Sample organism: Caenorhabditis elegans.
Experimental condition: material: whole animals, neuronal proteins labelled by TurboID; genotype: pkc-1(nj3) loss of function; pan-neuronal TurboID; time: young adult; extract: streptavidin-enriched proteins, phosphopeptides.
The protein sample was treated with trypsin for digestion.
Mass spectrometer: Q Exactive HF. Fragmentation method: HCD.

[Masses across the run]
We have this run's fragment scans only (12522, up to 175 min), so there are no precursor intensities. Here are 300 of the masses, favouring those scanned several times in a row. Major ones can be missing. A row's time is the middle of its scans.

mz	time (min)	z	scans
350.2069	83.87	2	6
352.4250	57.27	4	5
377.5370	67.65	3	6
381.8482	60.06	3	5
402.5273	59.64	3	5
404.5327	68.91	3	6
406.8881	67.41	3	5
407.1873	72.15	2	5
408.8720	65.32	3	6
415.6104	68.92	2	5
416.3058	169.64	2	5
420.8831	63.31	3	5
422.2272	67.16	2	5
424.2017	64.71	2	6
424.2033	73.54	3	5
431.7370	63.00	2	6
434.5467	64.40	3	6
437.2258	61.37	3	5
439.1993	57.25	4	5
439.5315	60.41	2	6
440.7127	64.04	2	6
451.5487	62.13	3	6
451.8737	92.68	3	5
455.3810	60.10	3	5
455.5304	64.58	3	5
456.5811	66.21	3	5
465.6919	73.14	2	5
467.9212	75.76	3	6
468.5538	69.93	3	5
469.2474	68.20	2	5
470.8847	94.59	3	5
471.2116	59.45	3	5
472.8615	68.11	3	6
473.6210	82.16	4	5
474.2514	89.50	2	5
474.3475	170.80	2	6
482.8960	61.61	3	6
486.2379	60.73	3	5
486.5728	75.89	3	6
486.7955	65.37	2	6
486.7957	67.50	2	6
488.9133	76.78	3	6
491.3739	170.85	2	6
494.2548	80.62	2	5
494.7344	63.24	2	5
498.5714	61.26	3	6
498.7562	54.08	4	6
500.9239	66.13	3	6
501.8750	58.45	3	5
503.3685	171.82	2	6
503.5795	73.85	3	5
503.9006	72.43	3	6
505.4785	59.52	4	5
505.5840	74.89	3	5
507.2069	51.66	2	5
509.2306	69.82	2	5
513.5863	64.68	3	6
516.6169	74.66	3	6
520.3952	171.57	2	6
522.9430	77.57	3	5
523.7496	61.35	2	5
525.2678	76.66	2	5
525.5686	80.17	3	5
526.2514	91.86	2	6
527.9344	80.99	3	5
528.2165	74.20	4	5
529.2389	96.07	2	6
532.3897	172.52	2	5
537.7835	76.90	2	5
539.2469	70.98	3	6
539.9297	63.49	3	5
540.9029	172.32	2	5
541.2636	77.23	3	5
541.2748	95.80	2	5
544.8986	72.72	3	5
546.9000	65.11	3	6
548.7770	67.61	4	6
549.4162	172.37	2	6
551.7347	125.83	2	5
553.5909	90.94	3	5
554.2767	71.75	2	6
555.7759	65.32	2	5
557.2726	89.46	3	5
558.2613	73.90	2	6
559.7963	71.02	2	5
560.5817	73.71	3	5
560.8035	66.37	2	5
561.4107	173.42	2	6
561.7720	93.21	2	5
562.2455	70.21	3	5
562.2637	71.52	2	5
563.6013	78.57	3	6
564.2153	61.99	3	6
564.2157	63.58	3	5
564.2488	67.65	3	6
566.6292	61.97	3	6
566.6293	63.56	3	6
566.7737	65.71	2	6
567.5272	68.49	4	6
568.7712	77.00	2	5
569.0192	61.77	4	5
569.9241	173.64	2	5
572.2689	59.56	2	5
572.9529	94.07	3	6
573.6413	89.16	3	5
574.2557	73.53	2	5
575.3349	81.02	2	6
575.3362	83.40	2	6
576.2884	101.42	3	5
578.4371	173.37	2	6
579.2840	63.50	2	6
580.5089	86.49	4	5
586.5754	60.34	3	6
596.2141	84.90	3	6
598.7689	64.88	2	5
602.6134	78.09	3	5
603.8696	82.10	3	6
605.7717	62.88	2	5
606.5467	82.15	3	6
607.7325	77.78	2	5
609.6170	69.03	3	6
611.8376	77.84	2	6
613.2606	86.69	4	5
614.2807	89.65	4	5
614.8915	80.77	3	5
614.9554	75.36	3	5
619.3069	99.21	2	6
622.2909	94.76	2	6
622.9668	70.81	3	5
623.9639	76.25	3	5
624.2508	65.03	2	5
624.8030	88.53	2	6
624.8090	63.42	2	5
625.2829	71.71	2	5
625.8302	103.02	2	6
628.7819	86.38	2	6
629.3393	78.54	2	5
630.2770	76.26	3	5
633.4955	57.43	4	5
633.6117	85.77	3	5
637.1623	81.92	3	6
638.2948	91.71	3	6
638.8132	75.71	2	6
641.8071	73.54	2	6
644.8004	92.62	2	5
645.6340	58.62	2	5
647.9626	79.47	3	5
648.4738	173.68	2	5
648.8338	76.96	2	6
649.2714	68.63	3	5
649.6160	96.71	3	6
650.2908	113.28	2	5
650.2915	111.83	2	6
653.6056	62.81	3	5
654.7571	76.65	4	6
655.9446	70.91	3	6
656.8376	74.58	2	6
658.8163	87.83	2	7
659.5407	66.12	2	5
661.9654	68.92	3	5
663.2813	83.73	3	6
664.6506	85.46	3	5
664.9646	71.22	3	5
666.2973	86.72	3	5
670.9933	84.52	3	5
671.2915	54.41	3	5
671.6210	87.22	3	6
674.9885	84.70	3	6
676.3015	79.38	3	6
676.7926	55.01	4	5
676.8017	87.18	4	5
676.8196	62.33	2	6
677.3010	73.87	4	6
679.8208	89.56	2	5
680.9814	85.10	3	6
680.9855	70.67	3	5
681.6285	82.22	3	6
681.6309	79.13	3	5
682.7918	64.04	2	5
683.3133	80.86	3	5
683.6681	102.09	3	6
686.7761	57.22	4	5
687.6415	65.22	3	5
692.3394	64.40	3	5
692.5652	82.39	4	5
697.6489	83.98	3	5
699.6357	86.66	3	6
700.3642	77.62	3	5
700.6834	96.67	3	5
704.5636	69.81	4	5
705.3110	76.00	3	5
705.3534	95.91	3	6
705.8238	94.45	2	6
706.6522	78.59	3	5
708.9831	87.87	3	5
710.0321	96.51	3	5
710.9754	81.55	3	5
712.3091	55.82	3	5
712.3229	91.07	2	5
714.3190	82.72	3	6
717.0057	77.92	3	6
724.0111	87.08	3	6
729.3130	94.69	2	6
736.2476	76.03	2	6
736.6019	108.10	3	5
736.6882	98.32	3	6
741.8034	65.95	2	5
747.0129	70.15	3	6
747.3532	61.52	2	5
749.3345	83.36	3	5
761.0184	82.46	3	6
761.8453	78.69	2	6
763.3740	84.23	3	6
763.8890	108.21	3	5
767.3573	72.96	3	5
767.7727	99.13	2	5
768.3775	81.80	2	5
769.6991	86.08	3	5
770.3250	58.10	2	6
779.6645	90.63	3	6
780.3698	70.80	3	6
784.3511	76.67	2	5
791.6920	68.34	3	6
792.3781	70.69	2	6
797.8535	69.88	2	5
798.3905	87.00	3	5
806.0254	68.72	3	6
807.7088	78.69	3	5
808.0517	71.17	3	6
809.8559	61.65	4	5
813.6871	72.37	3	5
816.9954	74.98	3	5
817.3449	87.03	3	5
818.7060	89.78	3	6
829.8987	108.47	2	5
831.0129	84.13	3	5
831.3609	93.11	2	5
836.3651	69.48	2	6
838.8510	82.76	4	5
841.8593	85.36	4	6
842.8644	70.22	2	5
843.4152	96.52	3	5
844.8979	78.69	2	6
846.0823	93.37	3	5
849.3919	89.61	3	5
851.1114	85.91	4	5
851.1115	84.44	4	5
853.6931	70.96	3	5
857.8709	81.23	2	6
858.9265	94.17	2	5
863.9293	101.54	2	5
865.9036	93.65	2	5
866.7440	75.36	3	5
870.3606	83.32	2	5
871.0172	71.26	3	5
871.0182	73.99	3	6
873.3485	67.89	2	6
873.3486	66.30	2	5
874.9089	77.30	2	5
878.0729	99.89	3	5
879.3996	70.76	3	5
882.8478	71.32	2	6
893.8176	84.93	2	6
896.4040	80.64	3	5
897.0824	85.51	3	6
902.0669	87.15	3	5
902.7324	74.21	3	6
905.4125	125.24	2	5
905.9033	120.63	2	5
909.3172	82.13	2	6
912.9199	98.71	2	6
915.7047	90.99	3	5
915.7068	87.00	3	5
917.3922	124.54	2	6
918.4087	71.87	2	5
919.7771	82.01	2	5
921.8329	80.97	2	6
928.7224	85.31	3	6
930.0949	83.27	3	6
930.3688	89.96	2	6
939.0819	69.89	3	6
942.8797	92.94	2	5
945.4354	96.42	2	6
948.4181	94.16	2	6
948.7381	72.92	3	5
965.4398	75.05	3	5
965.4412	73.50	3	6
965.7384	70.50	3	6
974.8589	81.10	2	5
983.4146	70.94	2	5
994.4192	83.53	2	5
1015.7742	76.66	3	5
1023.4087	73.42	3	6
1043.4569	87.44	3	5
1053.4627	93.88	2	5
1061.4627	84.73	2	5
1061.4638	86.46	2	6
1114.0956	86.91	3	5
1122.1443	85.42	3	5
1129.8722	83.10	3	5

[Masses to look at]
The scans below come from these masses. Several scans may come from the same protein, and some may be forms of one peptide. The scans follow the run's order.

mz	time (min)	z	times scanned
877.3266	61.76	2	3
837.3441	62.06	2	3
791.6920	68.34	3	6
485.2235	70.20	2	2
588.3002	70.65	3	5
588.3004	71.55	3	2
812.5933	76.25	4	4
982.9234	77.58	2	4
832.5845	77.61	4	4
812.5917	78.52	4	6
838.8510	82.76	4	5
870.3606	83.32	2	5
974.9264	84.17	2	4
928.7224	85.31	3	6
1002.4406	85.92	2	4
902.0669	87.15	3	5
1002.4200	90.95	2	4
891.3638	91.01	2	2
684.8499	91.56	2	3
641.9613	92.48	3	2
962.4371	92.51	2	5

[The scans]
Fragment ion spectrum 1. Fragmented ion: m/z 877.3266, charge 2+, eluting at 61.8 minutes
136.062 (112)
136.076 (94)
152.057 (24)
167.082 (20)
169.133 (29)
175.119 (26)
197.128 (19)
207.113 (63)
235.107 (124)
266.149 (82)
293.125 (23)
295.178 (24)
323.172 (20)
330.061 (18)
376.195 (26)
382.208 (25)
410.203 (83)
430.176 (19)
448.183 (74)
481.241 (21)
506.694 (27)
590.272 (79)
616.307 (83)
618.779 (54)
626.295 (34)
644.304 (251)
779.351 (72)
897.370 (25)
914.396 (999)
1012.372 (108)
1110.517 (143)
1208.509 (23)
Peptide candidates: {"YASGS[+79.9663]PVPS[+79.9663]EENSNR": "60%", "YAS[+79.9663]GSPVPS[+79.9663]EENSNR": "20%", "YASGS[+79.9663]PVPSEENS[+79.9663]NR": "5%"}
Matched peaks, assuming the first: 175.12 y1+; 376.20 y3+; 1012.37 y8+; 506.69 y8++; 1208.51 y10+; 235.11 b2+; 914.40 y8-H3PO4+; 1110.52 y10-H3PO4+; 448.18 b5-H3PO4+; 644.30 b7-H3PO4+; 207.11 a2+; 169.13 internal PV-CO; 197.13 internal PV; 136.08 imm Y

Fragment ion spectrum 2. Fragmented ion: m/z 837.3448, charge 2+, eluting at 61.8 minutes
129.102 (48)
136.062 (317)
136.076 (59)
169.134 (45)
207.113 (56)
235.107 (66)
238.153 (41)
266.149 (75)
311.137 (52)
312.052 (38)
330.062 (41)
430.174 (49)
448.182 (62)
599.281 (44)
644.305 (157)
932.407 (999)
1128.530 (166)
Peptide candidates: {"YASGS[+79.9663]PVPSEENSNR": "85%", "YAS[+79.9663]GSPVPSEENSNR": "5%"}
Matched peaks, assuming the first: 932.41 y8+; 1128.53 y10+; 235.11 b2+; 599.28 y11-H3PO4++; 448.18 b5-H3PO4+; 644.31 b7-H3PO4+; 207.11 a2+; 136.08 imm Y

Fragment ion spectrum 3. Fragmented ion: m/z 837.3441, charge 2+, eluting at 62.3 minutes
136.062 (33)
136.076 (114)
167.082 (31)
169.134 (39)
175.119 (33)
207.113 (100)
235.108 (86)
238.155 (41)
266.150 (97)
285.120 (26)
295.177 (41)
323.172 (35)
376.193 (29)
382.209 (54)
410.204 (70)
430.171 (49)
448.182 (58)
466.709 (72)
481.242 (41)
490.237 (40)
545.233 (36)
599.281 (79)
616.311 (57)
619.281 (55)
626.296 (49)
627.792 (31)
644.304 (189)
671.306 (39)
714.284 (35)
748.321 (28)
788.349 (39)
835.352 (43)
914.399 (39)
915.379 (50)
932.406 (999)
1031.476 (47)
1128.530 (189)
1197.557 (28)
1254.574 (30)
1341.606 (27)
The same precursor as scan 2. Recurring here: that scan's b2+, y8+ and y10+.
Peptide candidates: {"YASGS[+79.9663]PVPSEENSNR": "99%"}
Matched peaks: 175.12 y1+; 376.19 y3+; 490.24 y4+; 619.28 y5+; 748.32 y6+; 835.35 y7+; 932.41 y8+; 466.71 y8++; 1031.48 y9+; 1128.53 y10+; 235.11 b2+; 914.40 y8-H2O+; 915.38 y8-NH3+; 1197.56 y11-H3PO4+; 599.28 y11-H3PO4++; 1254.57 y12-H3PO4+; 627.79 y12-H3PO4++; 1341.61 y13-H3PO4+; 671.31 y13-H3PO4++; 448.18 b5-H3PO4+; 545.23 b6-H3PO4+; 644.30 b7-H3PO4+; 207.11 a2+; 788.35 parent-H3PO4++; 136.08 imm Y

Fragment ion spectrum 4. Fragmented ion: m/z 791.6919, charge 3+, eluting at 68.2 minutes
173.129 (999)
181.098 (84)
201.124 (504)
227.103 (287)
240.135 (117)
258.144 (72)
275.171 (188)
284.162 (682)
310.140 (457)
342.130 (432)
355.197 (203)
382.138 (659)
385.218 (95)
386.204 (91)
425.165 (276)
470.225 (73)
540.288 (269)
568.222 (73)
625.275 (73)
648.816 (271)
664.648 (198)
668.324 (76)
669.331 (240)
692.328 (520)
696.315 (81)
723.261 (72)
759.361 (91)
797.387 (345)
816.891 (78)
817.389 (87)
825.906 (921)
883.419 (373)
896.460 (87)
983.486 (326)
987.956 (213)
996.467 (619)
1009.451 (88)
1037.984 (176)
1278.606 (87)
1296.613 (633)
Peptide candidates: {"SLT[+79.9663]PEDPEKPTDSVQEHQQK": "99%"}
Matched peaks: 275.17 y2+; 540.29 y4+; 669.33 y5+; 797.39 y6+; 896.46 y7+; 983.49 y8+; 1296.61 y11+; 648.82 y11++; 825.91 y14++; 883.42 y15++; 996.47 y17++; 664.65 y17+++; 201.12 b2+; 382.14 b3+; 723.26 b6+; 258.14 y2-NH3+; 385.22 y3-H2O+; 386.20 y3-NH3+; 1278.61 y11-H2O+; 816.89 y14-H2O++; 817.39 y14-NH3++; 987.96 y17-NH3++; 1037.98 y18-H3PO4++; 284.16 b3-H3PO4+; 625.28 b6-H3PO4+; 173.13 a2+; 227.10 internal PE; 342.13 internal PED; 355.20 internal PEK; 470.23 internal DPEK; 568.22 internal PEDPE; 668.32 internal PEKPTD; 696.32 internal PEDPEK

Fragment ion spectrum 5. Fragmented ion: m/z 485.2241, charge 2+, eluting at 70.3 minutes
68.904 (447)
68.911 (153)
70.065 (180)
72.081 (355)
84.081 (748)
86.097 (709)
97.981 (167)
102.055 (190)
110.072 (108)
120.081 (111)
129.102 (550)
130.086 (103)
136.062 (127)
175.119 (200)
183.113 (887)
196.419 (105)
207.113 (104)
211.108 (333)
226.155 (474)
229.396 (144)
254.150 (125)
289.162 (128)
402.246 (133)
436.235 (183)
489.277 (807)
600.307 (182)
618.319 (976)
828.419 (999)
Peptide candidates: {"AS[+79.9663]IESLNR": "98%"}
Matched peaks: 175.12 y1+; 289.16 y2+; 402.25 y3+; 489.28 y4+; 618.32 y5+; 600.31 y5-H2O+; 254.15 b3-H3PO4+; 436.24 parent-H3PO4++; 86.10 imm L/I; 102.06 imm E

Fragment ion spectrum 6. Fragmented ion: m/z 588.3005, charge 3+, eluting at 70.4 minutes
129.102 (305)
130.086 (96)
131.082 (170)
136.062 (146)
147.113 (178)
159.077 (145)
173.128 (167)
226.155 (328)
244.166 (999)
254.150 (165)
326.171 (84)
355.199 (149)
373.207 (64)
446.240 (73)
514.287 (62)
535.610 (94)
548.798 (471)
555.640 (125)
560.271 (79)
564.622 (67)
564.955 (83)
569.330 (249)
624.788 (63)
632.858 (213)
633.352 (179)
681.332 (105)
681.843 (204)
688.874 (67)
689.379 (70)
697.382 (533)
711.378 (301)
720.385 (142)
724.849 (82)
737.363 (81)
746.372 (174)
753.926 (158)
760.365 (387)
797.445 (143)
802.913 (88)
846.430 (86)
Peptide candidates: {"ASIESLNRRS[+79.9663]PVEPK": "98%"}
Matched peaks: 147.11 y1+; 244.17 y2+; 373.21 y3+; 569.33 y5+; 681.84 y11++; 746.37 y12++; 802.91 y13++; 535.61 y13+++; 846.43 y14++; 564.62 y14+++; 159.08 b2+; 514.29 b9++; 760.37 b13++; 129.10 y1-H2O+; 130.09 y1-NH3+; 226.16 y2-H2O+; 355.20 y3-H2O+; 632.86 y11-H3PO4++; 697.38 y12-H3PO4++; 737.36 y12-H2O++; 753.93 y13-H3PO4++; 797.45 y14-H3PO4++; 254.15 b3-H2O+; 548.80 b10-H3PO4++; 711.38 b13-H3PO4++; 131.08 a2+; 555.64 parent-H3PO4+++; 326.17 internal PVE; 564.96 y14+++ isotope

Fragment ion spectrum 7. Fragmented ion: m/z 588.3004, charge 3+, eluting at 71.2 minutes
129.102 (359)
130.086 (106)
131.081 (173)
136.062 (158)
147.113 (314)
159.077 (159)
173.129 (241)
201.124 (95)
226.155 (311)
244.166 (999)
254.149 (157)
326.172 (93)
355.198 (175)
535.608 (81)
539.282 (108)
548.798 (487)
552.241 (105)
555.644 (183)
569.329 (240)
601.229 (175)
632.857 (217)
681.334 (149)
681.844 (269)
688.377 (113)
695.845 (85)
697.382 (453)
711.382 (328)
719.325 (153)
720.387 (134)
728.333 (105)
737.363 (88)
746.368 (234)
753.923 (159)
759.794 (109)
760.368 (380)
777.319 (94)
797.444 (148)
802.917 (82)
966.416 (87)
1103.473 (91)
The same precursor as scan 6. The peaks in common include that scan's b13++, y1+, y2+, y5+, y11++, y12++, y13++ and y13+++.
Peptide candidates: {"ASIESLNRRS[+79.9663]PVEPK": "95%", "ASIES[+79.9663]LNRRSPVEPK": "5%"}
Matched peaks, assuming the first: 147.11 y1+; 244.17 y2+; 569.33 y5+; 681.84 y11++; 746.37 y12++; 802.92 y13++; 535.61 y13+++; 159.08 b2+; 695.85 b12++; 760.37 b13++; 129.10 y1-H2O+; 130.09 y1-NH3+; 226.16 y2-H2O+; 355.20 y3-H2O+; 632.86 y11-H3PO4++; 697.38 y12-H3PO4++; 737.36 y12-H2O++; 753.92 y13-H3PO4++; 797.44 y14-H3PO4++; 254.15 b3-H2O+; 548.80 b10-H3PO4++; 711.38 b13-H3PO4++; 131.08 a2+; 555.64 parent-H3PO4+++; 173.13 internal SI-CO; 201.12 internal SI; 326.17 internal PVE

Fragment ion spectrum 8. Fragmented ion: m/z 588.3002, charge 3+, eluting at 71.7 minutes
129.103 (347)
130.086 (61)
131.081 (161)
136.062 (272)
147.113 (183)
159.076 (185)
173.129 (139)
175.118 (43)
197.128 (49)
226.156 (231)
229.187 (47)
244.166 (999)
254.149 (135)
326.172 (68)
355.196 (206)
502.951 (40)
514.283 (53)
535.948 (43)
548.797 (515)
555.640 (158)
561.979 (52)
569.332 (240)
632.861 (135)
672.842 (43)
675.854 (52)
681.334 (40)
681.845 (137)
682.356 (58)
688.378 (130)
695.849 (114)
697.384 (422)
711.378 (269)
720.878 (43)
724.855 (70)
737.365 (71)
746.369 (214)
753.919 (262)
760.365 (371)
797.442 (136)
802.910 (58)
Same precursor as scan 7. Shared peaks include scan 7's b12++, b13++, y1+, y2+, y5+, y11++, y12++ and y13++.
Peptide candidates: {"ASIESLNRRS[+79.9663]PVEPK": "98%"}
Matched peaks: 147.11 y1+; 244.17 y2+; 569.33 y5+; 681.85 y11++; 746.37 y12++; 802.91 y13++; 159.08 b2+; 514.28 b9++; 695.85 b12++; 760.37 b13++; 129.10 y1-H2O+; 130.09 y1-NH3+; 226.16 y2-H2O+; 355.20 y3-H2O+; 632.86 y11-H3PO4++; 672.84 y11-H2O++; 697.38 y12-H3PO4++; 737.37 y12-H2O++; 753.92 y13-H3PO4++; 797.44 y14-H3PO4++; 254.15 b3-H2O+; 548.80 b10-H3PO4++; 711.38 b13-H3PO4++; 131.08 a2+; 555.64 parent-H3PO4+++; 197.13 internal PV; 326.17 internal PVE

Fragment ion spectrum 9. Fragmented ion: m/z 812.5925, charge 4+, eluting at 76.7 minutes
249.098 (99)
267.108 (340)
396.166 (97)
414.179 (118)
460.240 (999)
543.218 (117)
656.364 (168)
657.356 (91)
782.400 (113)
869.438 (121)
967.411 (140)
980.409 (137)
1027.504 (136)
Peptide candidates: {"EHFEPEDDHSHVVGSQEYSASGS[+79.9663]PVPSEK": "85%"}
Matched peaks: 460.24 y4+; 656.36 y6+; 967.41 y9+; 267.11 b2+; 414.18 b3+; 543.22 b4+; 980.41 b17++; 782.40 y8-H3PO4+; 869.44 y9-H3PO4+; 1027.50 y11-H3PO4+; 249.10 b2-H2O+; 396.17 b3-H2O+

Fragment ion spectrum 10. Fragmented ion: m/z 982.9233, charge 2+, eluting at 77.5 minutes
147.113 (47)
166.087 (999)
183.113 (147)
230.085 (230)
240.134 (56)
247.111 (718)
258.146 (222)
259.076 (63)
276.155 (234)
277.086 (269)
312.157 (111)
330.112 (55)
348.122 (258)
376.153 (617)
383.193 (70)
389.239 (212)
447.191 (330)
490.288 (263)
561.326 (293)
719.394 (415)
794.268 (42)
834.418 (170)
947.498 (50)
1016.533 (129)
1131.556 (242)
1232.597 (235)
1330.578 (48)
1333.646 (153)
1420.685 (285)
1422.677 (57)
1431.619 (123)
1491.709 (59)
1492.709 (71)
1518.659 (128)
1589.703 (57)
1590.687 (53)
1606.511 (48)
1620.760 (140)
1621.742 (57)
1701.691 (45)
Peptide candidates: {"VM[+15.9949]EASTTDS[+79.9663]LDGTATIEK": "98%"}
Matched peaks: 147.11 y1+; 276.16 y2+; 389.24 y3+; 490.29 y4+; 561.33 y5+; 719.39 y7+; 834.42 y8+; 947.50 y9+; 1330.58 y12+; 1431.62 y13+; 1518.66 y14+; 1589.70 y15+; 247.11 b2+; 376.15 b3+; 447.19 b4+; 258.15 y2-H2O+; 1016.53 y10-H3PO4+; 1131.56 y11-H3PO4+; 1232.60 y12-H3PO4+; 1333.65 y13-H3PO4+; 1420.69 y14-H3PO4+; 1491.71 y15-H3PO4+; 1620.76 y16-H3PO4+; 183.11 b2-CH4SO+; 312.16 b3-CH4SO+; 383.19 b4-CH4SO+; 259.08 internal M[+15.9949]E-H2O; 277.09 internal M[+15.9949]E; 330.11 internal M[+15.9949]EA-H2O; 348.12 internal M[+15.9949]EA; 1492.71 y15-H3PO4+ isotope

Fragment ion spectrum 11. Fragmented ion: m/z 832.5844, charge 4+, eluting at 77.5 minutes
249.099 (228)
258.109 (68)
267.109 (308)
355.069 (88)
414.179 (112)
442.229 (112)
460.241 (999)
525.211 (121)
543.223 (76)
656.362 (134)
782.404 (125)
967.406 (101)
Peptide candidates: {"EHFEPEDDHS[+79.9663]HVVGSQEYSASGS[+79.9663]PVPSEK": "25%", "EHFEPEDDHSHVVGSQEYS[+79.9663]ASGS[+79.9663]PVPSEK": "20%", "EHFEPEDDHSHVVGS[+79.9663]QEYSASGS[+79.9663]PVPSEK": "20%", "EHFEPEDDHSHVVGSQEY[+79.9663]SASGS[+79.9663]PVPSEK": "15%"}
Matched peaks, assuming the first: 460.24 y4+; 656.36 y6+; 967.41 y9+; 267.11 b2+; 414.18 b3+; 543.22 b4+; 442.23 y4-H2O+; 782.40 y8-H3PO4+; 249.10 b2-H2O+; 525.21 b4-H2O+; 258.11 internal QE

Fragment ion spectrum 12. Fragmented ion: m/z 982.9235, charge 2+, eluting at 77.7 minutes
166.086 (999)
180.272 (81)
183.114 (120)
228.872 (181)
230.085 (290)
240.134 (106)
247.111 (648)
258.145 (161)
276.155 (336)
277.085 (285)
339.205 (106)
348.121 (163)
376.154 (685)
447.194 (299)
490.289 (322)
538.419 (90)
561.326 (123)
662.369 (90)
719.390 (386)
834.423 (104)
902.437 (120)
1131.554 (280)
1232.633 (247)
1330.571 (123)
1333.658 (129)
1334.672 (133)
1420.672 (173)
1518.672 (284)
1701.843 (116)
The same precursor as scan 10 and at about the same time. The peaks in common include that scan's b4+, y2+, y4+, y5+, y7+, y8+, y12+ and y14+.
Peptide candidates: {"VM[+15.9949]EASTTDS[+79.9663]LDGTATIEK": "90%", "VM[+15.9949]EASTT[+79.9663]DSLDGTATIEK": "5%"}
Matched peaks, assuming the first: 276.16 y2+; 490.29 y4+; 561.33 y5+; 662.37 y6+; 719.39 y7+; 834.42 y8+; 1330.57 y12+; 1518.67 y14+; 247.11 b2+; 376.15 b3+; 447.19 b4+; 258.15 y2-H2O+; 1131.55 y11-H3PO4+; 1333.66 y13-H3PO4+; 1420.67 y14-H3PO4+; 183.11 b2-CH4SO+; 277.09 internal M[+15.9949]E; 348.12 internal M[+15.9949]EA; 1334.67 y13-H3PO4+ isotope

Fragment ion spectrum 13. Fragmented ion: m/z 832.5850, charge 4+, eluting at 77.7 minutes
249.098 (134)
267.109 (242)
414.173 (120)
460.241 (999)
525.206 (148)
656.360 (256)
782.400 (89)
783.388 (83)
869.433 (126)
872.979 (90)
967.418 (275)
Peptide candidates: {"EHFEPEDDHS[+79.9663]HVVGSQEYSASGS[+79.9663]PVPSEK": "20%", "EHFEPEDDHSHVVGS[+79.9663]QEYSASGS[+79.9663]PVPSEK": "15%", "EHFEPEDDHSHVVGSQEY[+79.9663]SASGS[+79.9663]PVPSEK": "15%", "EHFEPEDDHSHVVGSQEYS[+79.9663]ASGS[+79.9663]PVPSEK": "10%"}
Matched peaks, assuming the first: 460.24 y4+; 656.36 y6+; 967.42 y9+; 267.11 b2+; 414.17 b3+; 782.40 y8-H3PO4+; 869.43 y9-H3PO4+; 249.10 b2-H2O+; 525.21 b4-H2O+

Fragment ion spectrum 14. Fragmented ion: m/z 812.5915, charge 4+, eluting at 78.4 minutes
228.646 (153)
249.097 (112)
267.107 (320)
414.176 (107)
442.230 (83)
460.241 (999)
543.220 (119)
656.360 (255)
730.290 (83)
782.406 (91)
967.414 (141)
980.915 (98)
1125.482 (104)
Same precursor as scan 9, but 2 min later. Recurring here: scan 9's b2+, b3+, b4+, y4+, y6+ and y9+.
Peptide candidates: {"EHFEPEDDHSHVVGSQEYSASGS[+79.9663]PVPSEK": "85%"}
Matched peaks: 460.24 y4+; 656.36 y6+; 967.41 y9+; 1125.48 y11+; 267.11 b2+; 414.18 b3+; 543.22 b4+; 730.29 b12++; 442.23 y4-H2O+; 782.41 y8-H3PO4+; 249.10 b2-H2O+

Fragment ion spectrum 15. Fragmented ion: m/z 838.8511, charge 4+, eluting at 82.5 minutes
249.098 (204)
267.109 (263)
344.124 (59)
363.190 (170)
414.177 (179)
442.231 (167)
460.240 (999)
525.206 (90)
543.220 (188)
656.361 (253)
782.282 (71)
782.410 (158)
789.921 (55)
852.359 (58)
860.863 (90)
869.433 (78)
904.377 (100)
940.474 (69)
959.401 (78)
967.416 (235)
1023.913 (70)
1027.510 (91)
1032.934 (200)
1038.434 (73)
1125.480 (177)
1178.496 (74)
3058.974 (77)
Peptide candidates: {"EHFEPEDDQEHVVESQEYSASGS[+79.9663]PVPSEK": "90%"}
Matched peaks: 363.19 y3+; 460.24 y4+; 656.36 y6+; 967.42 y9+; 1038.43 y10+; 1125.48 y11+; 267.11 b2+; 414.18 b3+; 543.22 b4+; 860.86 b14++; 904.38 b15++; 1032.93 b17++; 442.23 y4-H2O+; 782.41 y8-H3PO4+; 869.43 y9-H3PO4+; 940.47 y10-H3PO4+; 1027.51 y11-H3PO4+; 249.10 b2-H2O+; 525.21 b4-H2O+; 852.36 b14-NH3++; 959.40 b16-H2O++; 1023.91 b17-H2O++

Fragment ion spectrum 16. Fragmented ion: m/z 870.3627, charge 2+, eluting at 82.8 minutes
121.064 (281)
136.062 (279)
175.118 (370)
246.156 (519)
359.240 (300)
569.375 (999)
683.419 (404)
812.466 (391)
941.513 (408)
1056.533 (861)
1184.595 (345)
Peptide candidates: {"SS[+79.9663]DGEQDEENPILAR": "65%", "S[+79.9663]SDGEQDEENPILAR": "30%"}
Matched peaks, assuming the first: 175.12 y1+; 246.16 y2+; 359.24 y3+; 569.38 y5+; 683.42 y6+; 812.47 y7+; 941.51 y8+; 1056.53 y9+; 1184.60 y10+

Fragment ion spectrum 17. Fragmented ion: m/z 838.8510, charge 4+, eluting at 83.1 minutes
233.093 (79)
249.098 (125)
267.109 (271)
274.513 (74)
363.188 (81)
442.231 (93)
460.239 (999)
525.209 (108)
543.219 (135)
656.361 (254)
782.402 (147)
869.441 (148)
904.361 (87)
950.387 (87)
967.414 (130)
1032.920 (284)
The same precursor as scan 15. The peaks in common include scan 15's b2+, b4+, b15++, b17++, y3+, y4+, y6+ and y9+.
Peptide candidates: {"EHFEPEDDQEHVVESQEYSASGS[+79.9663]PVPSEK": "90%"}
Matched peaks: 363.19 y3+; 460.24 y4+; 656.36 y6+; 967.41 y9+; 267.11 b2+; 543.22 b4+; 904.36 b15++; 1032.92 b17++; 442.23 y4-H2O+; 782.40 y8-H3PO4+; 869.44 y9-H3PO4+; 950.39 y9-NH3+; 249.10 b2-H2O+; 525.21 b4-H2O+

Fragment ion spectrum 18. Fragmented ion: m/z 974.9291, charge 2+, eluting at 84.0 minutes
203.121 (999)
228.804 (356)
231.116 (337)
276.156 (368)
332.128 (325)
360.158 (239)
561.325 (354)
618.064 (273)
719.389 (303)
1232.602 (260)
Against scan 10, this peptide measures about 15.99 Da lighter. Shared peaks include scan 10's y2+, y5+ and y7+. Shifted by that mass: that scan's b2+ to 231.12, b3+ to 360.16.
Peptide candidates: {"VMEASTTDS[+79.9663]LDGTATIEK": "60%", "VMEASTT[+79.9663]DSLDGTATIEK": "25%"}
Matched peaks, assuming the first: 276.16 y2+; 561.33 y5+; 719.39 y7+; 231.12 b2+; 360.16 b3+; 1232.60 y12-H3PO4+; 203.12 a2+; 332.13 internal MEA

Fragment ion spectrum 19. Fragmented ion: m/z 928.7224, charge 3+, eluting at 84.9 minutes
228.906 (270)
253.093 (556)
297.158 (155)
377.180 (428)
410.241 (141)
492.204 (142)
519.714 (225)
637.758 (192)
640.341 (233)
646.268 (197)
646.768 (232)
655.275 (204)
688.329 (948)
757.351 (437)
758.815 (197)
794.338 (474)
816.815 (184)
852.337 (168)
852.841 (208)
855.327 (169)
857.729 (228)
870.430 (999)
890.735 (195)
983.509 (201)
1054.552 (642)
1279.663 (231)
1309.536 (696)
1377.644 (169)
Peptide candidates: {"DHDQERQETST[+79.9663]PQAILS[+79.9663]PVDSDR": "65%", "DHDQERQET[+79.9663]STPQAILS[+79.9663]PVDSDR": "15%", "DHDQERQETS[+79.9663]TPQAILS[+79.9663]PVDSDR": "10%"}
Matched peaks, assuming the first: 377.18 y3+; 492.20 y4+; 688.33 y6+; 855.33 y7+; 1377.64 y12+; 253.09 b2+; 519.71 b8++; 816.82 b13++; 852.34 b14++; 757.35 y7-H3PO4+; 870.43 y8-H3PO4+; 983.51 y9-H3PO4+; 1054.55 y10-H3PO4+; 1279.66 y12-H3PO4+; 640.34 y12-H3PO4++; 1309.54 b11-H3PO4+; 655.28 b11-H3PO4++; 297.16 internal PQA; 410.24 internal PQAI; 852.84 b14++ isotope

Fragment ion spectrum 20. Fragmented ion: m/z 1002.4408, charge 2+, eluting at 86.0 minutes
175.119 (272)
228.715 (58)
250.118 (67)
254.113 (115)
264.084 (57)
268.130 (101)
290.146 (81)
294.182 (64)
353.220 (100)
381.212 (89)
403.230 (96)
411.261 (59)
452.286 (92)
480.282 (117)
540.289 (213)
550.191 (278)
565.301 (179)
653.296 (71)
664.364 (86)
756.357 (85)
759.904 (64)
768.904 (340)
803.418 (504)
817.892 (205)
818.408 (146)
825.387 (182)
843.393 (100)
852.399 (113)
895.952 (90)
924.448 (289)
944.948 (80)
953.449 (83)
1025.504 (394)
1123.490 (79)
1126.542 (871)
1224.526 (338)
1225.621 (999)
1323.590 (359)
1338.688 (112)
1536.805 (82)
Peptide candidates: {"TTS[+79.9663]PTIVTTVS[+79.9663]SEHLDR": "80%", "TTS[+79.9663]PTIVTTVSS[+79.9663]EHLDR": "10%"}
Matched peaks, assuming the first: 175.12 y1+; 290.15 y2+; 403.23 y3+; 540.29 y4+; 756.36 y6+; 1224.53 y10+; 1323.59 y11+; 817.89 y14++; 825.39 y7-H3PO4+; 924.45 y8-H3PO4+; 1025.50 y9-H3PO4+; 1126.54 y10-H3PO4+; 1225.62 y11-H3PO4+; 653.30 y11-H2O++; 1536.81 y14-H3PO4+; 768.90 y14-H3PO4++; 852.40 y15-H3PO4++; 550.19 b5-H2O+; 953.45 parent-H3PO4++; 411.26 internal PTIV

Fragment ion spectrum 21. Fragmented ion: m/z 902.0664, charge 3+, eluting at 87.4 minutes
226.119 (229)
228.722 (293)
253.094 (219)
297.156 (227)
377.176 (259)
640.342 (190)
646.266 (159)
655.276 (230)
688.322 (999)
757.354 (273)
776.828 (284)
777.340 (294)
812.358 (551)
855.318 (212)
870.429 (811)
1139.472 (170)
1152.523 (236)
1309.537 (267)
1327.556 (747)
Peptide candidates: {"DHDQERQETSTPQAILS[+79.9663]PVDSDR": "90%"}
Matched peaks: 377.18 y3+; 688.32 y6+; 855.32 y7+; 1152.52 y10+; 253.09 b2+; 1139.47 b9+; 1327.56 b11+; 776.83 b13++; 812.36 b14++; 757.35 y7-H3PO4+; 870.43 y8-H3PO4+; 640.34 y12-H3PO4++; 1309.54 b11-H2O+; 655.28 b11-H2O++; 226.12 internal PQ; 297.16 internal PQA

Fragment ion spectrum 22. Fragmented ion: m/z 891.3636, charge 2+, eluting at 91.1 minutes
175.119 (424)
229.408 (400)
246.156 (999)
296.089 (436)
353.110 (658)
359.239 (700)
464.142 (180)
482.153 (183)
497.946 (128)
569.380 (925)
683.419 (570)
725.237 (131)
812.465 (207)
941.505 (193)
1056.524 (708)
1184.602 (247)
Peptide candidates: {"[+42.0106]-SS[+79.9663]DGEQDEENPILAR": "55%", "[+42.0106]-S[+79.9663]SDGEQDEENPILAR": "45%"}
Matched peaks, assuming the first: 175.12 y1+; 246.16 y2+; 359.24 y3+; 569.38 y5+; 683.42 y6+; 812.47 y7+; 941.51 y8+; 1056.52 y9+; 1184.60 y10+

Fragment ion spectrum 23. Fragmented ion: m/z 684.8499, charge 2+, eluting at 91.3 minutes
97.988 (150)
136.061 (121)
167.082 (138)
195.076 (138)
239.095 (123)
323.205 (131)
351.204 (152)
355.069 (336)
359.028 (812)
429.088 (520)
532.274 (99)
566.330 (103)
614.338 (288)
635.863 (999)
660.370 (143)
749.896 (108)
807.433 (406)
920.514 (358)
Peptide candidates: {"AS[+79.9663]PIIFKEEVR": "90%"}
Matched peaks: 532.27 y4+; 660.37 y5+; 807.43 y6+; 920.51 y7+; 351.20 b4-H3PO4+; 635.86 parent-H3PO4++

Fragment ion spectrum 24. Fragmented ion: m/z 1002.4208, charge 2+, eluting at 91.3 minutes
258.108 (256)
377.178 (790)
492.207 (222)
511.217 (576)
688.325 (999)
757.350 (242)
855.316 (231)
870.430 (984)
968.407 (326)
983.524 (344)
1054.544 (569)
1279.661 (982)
Compared with scan 21, the neutral mass is about 700.35 Da lighter. The peaks in common include scan 21's y3+, y6+ and y7+.
Peptide candidates: {"QETST[+79.9663]PQAILS[+79.9663]PVDSDR": "65%", "QETS[+79.9663]TPQAILS[+79.9663]PVDSDR": "15%", "QET[+79.9663]STPQAILS[+79.9663]PVDSDR": "15%"}
Matched peaks, assuming the first: 377.18 y3+; 492.21 y4+; 688.33 y6+; 855.32 y7+; 968.41 y8+; 258.11 b2+; 757.35 y7-H3PO4+; 870.43 y8-H3PO4+; 1054.54 y10-H3PO4+; 1279.66 y12-H3PO4+

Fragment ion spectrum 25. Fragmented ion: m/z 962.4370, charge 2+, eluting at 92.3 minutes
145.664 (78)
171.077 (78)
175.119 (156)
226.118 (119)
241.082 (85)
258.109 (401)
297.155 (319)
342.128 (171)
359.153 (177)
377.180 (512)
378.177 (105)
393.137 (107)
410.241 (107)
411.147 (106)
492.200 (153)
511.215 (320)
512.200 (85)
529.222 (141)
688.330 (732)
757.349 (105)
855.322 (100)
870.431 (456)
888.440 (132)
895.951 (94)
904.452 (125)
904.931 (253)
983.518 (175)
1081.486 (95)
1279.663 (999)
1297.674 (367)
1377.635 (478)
Against scan 21, this peptide measures about 780.32 Da lighter. Recurring here: that scan's y3+, y6+ and y7+. Shifted by that mass: scan 21's b9+ to 359.15 (b3+ here).
Peptide candidates: {"QETSTPQAILS[+79.9663]PVDSDR": "99%"}
Matched peaks: 175.12 y1+; 377.18 y3+; 492.20 y4+; 688.33 y6+; 855.32 y7+; 1081.49 y9+; 1377.64 y12+; 258.11 b2+; 359.15 b3+; 757.35 y7-H3PO4+; 870.43 y8-H3PO4+; 983.52 y9-H3PO4+; 1279.66 y12-H3PO4+; 241.08 b2-NH3+; 342.13 b3-NH3+; 529.22 b5-H2O+; 226.12 internal PQ; 297.16 internal PQA; 410.24 internal PQAI

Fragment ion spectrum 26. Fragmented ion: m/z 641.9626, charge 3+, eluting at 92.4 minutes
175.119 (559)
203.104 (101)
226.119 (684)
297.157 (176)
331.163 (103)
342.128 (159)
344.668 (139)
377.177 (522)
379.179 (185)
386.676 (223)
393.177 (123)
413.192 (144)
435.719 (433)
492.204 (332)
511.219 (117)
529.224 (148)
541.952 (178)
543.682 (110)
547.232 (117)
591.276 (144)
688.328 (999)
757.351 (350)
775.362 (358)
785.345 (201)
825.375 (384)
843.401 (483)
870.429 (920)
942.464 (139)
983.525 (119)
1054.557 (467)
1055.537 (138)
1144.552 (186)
Same neutral mass as scan 25, in a different charge state and at about the same time. Shared peaks include scan 25's y1+, y3+, y4+ and y6+.
Peptide candidates: {"QETSTPQAILS[+79.9663]PVDSDR": "99%"}
Matched peaks: 175.12 y1+; 377.18 y3+; 492.20 y4+; 591.28 y5+; 688.33 y6+; 344.67 y6++; 547.23 b5+; 843.40 b8+; 757.35 y7-H3PO4+; 379.18 y7-H3PO4++; 870.43 y8-H3PO4+; 435.72 y8-H3PO4++; 983.53 y9-H3PO4+; 1054.56 y10-H3PO4+; 342.13 b3-NH3+; 529.22 b5-H2O+; 825.38 b8-H2O+; 331.16 a3+; 226.12 internal PQ; 297.16 internal PQA

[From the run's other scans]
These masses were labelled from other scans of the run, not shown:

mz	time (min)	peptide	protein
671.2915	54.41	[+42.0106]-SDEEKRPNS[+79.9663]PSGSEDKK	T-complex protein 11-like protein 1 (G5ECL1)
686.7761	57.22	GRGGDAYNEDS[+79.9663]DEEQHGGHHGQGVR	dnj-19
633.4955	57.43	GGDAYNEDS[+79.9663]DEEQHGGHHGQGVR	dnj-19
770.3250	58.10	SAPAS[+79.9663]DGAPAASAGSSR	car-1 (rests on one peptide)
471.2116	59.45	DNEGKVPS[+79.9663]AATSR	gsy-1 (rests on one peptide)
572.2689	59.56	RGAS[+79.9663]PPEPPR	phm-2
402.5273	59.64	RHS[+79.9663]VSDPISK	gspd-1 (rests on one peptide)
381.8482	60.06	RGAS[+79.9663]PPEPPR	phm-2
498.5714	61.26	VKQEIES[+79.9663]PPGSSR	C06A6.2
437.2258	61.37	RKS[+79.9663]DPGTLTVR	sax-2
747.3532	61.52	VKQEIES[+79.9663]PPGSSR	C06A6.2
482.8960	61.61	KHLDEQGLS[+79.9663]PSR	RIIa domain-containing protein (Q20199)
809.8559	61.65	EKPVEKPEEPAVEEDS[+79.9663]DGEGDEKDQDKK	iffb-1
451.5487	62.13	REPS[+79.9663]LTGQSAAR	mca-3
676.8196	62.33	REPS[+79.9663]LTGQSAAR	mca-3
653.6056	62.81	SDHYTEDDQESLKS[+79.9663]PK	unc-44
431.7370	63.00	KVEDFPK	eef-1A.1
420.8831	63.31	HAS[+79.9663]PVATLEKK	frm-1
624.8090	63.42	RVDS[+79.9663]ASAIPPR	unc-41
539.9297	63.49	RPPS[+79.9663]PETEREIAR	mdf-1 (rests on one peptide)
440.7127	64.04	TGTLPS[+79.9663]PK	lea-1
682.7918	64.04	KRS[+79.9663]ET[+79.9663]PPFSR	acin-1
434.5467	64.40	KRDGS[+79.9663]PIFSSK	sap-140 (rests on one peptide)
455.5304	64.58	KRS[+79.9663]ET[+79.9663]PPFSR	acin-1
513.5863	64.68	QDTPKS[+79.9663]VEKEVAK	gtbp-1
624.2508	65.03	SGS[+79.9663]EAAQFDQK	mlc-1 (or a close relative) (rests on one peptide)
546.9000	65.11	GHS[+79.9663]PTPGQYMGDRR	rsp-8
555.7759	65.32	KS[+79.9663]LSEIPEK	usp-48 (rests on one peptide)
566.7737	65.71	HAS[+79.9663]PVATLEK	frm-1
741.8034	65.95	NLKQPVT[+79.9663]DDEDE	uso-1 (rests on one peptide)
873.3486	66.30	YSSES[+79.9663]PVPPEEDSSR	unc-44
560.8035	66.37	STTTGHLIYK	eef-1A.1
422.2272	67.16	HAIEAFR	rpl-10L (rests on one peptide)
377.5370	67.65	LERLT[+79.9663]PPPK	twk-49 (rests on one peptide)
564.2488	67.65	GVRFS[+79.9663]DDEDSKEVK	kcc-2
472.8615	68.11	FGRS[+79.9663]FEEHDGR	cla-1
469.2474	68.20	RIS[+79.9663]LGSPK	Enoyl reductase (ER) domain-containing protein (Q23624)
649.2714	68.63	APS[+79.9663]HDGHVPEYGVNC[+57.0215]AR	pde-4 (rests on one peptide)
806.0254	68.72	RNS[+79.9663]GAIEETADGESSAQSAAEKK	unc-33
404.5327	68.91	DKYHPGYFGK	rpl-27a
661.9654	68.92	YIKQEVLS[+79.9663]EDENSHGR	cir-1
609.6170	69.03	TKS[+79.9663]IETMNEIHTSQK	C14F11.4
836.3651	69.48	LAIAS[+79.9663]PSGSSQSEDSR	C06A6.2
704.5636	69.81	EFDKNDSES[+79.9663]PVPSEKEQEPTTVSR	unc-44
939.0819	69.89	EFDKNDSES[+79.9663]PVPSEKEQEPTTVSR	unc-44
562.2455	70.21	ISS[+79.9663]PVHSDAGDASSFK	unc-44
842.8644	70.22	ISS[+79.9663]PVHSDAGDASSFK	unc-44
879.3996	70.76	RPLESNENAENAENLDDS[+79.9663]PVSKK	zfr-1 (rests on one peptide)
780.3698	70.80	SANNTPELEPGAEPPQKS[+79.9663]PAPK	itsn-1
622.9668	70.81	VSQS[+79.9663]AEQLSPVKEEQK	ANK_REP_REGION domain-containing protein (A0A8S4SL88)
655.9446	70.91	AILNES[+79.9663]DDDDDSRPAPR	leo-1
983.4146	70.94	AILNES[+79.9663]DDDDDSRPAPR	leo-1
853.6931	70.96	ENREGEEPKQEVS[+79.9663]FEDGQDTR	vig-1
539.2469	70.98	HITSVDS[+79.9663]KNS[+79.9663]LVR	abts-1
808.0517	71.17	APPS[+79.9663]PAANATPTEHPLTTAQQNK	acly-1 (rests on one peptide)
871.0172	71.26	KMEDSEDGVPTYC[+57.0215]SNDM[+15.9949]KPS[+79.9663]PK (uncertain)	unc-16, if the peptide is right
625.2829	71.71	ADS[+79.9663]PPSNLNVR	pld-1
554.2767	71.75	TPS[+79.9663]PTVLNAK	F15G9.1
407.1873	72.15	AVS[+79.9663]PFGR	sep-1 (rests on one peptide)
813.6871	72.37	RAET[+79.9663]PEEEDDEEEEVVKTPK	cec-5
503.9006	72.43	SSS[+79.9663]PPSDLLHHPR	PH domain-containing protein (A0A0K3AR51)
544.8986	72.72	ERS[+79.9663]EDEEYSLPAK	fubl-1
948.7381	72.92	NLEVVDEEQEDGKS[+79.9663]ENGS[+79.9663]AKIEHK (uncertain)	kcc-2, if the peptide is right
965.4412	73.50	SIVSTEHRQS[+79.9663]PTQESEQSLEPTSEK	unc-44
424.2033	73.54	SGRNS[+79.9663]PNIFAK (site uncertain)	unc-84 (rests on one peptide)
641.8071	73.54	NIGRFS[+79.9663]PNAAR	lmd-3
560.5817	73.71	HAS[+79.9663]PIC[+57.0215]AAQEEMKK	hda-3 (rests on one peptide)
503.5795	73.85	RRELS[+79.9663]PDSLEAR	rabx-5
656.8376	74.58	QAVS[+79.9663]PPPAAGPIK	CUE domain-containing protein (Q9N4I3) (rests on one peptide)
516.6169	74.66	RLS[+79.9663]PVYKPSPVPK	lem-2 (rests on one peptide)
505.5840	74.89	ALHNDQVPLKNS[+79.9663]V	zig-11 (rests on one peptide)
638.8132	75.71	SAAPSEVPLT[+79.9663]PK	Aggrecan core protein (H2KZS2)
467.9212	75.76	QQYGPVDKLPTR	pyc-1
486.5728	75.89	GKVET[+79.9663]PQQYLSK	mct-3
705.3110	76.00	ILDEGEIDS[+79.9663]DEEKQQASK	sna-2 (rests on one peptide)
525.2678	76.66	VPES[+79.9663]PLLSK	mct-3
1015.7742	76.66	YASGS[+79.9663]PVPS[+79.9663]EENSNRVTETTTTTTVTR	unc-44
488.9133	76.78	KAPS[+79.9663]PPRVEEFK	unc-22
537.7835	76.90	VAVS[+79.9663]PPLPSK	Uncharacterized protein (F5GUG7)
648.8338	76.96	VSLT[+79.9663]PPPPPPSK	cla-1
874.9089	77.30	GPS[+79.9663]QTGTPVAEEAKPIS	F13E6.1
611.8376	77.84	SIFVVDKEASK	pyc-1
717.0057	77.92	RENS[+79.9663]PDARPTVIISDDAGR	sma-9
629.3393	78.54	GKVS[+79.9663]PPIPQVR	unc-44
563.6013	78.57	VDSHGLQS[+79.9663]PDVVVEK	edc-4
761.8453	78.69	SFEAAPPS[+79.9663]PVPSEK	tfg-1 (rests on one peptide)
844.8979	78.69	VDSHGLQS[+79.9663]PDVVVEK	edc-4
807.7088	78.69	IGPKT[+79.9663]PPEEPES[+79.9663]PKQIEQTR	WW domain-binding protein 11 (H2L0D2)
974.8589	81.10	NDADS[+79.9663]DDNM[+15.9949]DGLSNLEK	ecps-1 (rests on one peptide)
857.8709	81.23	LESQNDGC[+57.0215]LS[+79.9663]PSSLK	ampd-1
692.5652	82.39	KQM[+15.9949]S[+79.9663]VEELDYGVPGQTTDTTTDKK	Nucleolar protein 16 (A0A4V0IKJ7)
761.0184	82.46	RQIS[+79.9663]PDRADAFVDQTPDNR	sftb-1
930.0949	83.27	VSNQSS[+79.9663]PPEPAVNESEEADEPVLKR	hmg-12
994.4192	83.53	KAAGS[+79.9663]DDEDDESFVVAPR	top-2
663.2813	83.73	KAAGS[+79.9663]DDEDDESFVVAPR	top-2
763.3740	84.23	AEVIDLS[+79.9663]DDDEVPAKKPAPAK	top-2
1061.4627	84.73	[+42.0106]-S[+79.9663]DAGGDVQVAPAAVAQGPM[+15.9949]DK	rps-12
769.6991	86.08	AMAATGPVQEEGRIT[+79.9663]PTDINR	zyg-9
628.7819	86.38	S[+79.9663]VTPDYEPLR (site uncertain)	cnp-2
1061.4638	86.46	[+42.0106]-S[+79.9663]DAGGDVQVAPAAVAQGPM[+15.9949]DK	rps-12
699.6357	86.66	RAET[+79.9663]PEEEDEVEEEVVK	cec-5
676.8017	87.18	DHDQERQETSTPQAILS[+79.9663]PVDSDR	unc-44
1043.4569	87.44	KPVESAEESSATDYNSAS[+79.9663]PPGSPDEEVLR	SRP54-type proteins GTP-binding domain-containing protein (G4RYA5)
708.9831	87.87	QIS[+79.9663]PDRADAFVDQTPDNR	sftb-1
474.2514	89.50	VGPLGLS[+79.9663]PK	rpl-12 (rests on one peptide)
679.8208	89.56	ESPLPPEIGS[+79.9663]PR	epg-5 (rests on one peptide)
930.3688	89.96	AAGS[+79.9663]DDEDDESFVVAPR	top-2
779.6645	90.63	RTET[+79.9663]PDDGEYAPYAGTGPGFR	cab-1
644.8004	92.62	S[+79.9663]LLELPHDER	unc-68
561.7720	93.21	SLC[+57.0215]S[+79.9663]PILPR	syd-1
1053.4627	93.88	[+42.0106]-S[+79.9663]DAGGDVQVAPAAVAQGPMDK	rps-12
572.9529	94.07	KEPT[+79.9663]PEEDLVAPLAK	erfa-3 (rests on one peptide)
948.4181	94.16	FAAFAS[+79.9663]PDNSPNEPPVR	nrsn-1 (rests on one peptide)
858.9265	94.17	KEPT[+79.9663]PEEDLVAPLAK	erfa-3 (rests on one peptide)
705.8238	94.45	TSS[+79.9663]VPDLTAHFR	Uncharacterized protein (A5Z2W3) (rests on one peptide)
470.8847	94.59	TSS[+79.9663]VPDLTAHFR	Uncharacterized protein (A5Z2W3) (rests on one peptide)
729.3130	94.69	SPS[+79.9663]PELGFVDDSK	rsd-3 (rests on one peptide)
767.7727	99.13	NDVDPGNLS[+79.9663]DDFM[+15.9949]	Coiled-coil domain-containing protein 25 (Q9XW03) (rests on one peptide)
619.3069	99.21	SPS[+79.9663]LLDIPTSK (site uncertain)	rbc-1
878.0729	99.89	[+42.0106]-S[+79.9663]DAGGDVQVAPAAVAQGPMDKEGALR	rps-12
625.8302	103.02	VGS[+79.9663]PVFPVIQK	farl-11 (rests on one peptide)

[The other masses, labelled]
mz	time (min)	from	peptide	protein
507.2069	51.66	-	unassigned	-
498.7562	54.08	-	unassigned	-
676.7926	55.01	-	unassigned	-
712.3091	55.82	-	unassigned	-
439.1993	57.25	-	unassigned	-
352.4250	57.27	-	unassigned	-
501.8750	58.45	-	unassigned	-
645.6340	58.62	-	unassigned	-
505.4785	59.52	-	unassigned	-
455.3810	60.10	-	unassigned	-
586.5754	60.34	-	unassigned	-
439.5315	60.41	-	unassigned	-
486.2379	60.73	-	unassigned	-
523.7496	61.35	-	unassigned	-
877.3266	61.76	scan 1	YASGS[+79.9663]PVPS[+79.9663]EENSNR (site uncertain)	unc-44
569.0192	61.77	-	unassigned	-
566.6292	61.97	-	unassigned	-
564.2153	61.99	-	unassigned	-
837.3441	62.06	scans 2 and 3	YASGS[+79.9663]PVPSEENSNR	unc-44
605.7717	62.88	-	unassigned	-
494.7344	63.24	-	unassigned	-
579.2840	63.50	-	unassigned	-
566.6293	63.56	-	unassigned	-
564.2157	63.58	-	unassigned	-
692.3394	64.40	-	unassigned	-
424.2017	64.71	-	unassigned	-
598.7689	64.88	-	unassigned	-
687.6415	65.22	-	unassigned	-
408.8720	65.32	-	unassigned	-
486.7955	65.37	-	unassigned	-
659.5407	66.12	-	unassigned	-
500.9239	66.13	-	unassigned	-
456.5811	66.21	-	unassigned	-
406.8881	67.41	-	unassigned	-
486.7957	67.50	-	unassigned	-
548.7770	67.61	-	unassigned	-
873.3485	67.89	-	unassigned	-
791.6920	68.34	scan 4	SLT[+79.9663]PEDPEKPTDSVQEHQQK	unc-44
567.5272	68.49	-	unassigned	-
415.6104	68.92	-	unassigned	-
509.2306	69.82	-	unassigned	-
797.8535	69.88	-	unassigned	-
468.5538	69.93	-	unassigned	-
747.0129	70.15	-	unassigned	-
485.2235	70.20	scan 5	AS[+79.9663]IESLNR	unc-44
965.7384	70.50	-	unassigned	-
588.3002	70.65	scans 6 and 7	ASIESLNRRS[+79.9663]PVEPK	unc-44
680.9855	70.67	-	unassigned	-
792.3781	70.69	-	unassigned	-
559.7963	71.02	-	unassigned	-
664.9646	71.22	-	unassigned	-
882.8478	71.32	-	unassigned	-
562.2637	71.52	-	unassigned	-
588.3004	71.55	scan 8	ASIESLNRRS[+79.9663]PVEPK	unc-44
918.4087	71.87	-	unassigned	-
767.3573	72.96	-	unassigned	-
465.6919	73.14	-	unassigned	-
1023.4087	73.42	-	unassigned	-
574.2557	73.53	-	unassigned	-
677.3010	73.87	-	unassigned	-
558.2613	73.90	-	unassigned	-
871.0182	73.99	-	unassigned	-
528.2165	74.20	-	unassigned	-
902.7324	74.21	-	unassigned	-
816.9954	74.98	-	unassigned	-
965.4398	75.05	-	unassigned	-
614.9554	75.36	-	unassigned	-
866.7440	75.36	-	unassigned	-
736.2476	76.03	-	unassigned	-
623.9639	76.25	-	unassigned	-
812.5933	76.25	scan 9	EHFEPEDDHSHVVGSQEYSASGS[+79.9663]PVPSEK	unc-44
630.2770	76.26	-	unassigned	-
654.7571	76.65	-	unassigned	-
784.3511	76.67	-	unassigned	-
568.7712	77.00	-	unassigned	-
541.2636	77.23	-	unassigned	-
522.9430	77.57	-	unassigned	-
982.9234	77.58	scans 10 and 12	VM[+15.9949]EASTTDS[+79.9663]LDGTATIEK	unc-44
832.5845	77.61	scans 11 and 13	EHFEPEDDHS[+79.9663]HVVGSQEYSASGS[+79.9663]PVPSEK (only a guess)	unc-44, if the peptide is right
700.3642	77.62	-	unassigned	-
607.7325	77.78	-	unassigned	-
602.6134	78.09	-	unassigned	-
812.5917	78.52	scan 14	EHFEPEDDHSHVVGSQEYSASGS[+79.9663]PVPSEK	unc-44
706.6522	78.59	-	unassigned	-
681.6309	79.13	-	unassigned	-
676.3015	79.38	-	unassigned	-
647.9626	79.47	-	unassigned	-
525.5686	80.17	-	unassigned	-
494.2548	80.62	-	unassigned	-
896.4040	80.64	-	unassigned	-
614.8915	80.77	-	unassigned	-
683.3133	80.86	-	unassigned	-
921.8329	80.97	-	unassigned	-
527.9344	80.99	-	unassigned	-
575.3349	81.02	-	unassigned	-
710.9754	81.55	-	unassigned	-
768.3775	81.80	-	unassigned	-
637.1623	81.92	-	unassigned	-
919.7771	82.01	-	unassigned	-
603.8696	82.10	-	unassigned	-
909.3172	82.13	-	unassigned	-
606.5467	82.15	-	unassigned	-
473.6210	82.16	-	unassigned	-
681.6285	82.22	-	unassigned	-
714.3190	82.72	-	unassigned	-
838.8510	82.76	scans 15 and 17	EHFEPEDDQEHVVESQEYSASGS[+79.9663]PVPSEK	unc-44
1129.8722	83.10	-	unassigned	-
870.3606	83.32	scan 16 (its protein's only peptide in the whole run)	SS[+79.9663]DGEQDEENPILAR (site uncertain)	otub-3 (rests on one peptide)
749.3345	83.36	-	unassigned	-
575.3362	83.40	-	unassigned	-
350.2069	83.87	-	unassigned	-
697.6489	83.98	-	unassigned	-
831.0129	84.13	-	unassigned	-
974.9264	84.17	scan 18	VMEASTTDS[+79.9663]LDGTATIEK (site uncertain)	unc-44
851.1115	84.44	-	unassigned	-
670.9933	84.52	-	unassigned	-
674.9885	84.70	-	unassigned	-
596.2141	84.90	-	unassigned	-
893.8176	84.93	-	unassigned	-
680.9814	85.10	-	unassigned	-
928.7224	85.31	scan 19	DHDQERQETST[+79.9663]PQAILS[+79.9663]PVDSDR (site uncertain)	unc-44
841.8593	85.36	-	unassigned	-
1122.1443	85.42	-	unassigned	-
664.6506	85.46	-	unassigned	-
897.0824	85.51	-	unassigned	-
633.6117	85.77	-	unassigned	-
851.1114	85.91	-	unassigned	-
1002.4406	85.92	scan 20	TTS[+79.9663]PTIVTTVS[+79.9663]SEHLDR (site uncertain)	unc-44
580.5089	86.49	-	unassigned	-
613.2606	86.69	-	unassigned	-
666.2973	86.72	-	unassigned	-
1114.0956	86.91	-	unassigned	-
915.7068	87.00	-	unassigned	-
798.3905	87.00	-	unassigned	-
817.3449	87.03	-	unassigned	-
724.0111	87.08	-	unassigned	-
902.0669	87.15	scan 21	DHDQERQETSTPQAILS[+79.9663]PVDSDR	unc-44
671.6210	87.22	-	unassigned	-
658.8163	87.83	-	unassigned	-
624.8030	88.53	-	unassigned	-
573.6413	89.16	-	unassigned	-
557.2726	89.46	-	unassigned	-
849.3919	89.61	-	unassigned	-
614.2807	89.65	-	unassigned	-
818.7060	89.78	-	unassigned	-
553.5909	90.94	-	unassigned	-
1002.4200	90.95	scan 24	QETST[+79.9663]PQAILS[+79.9663]PVDSDR (site uncertain)	unc-44
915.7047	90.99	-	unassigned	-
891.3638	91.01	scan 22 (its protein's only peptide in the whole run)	[+42.0106]-SS[+79.9663]DGEQDEENPILAR (site uncertain)	otub-3 (rests on one peptide)
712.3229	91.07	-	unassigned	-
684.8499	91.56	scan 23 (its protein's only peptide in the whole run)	AS[+79.9663]PIIFKEEVR	syx-18 (rests on one peptide)
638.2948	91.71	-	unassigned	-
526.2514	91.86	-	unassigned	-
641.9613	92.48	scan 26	QETSTPQAILS[+79.9663]PVDSDR	unc-44
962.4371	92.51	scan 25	QETSTPQAILS[+79.9663]PVDSDR	unc-44
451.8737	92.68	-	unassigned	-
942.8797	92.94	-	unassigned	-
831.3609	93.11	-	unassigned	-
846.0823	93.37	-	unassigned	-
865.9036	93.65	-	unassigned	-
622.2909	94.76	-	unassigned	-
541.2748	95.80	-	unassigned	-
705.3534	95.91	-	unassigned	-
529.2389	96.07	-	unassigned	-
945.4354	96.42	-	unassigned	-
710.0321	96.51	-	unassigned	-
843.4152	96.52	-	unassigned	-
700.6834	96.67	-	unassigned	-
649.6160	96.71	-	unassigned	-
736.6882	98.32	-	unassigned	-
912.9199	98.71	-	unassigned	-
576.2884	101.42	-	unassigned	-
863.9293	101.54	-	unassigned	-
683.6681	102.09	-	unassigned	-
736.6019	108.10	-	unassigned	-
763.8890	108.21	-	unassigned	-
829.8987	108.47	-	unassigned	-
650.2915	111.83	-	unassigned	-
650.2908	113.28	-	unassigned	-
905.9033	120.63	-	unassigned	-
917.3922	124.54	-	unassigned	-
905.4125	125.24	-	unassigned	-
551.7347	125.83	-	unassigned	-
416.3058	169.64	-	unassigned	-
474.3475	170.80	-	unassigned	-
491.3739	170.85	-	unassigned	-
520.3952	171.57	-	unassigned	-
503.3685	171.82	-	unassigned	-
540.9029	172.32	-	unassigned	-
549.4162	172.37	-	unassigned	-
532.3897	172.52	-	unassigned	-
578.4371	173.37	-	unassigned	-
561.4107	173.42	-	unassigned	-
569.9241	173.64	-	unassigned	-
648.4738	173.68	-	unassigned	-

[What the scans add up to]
- Scans 1, 2, 3, 4, 5, 6, 7, 8, 9, 10, 12, 14, 15, 17, 18, 19, 20, 21, 24, 25 and 26: 10 peptides of AO13 ankyrin (unc-44, Q17343). These scans cover residues 5489-5505, 5629-5643, 5656-5684, 5793-5821, 6063-6077, 6336-6358, 6573-6592 and 6846-6863 of its 6994 residues. Scans 11 and 13 may belong here too.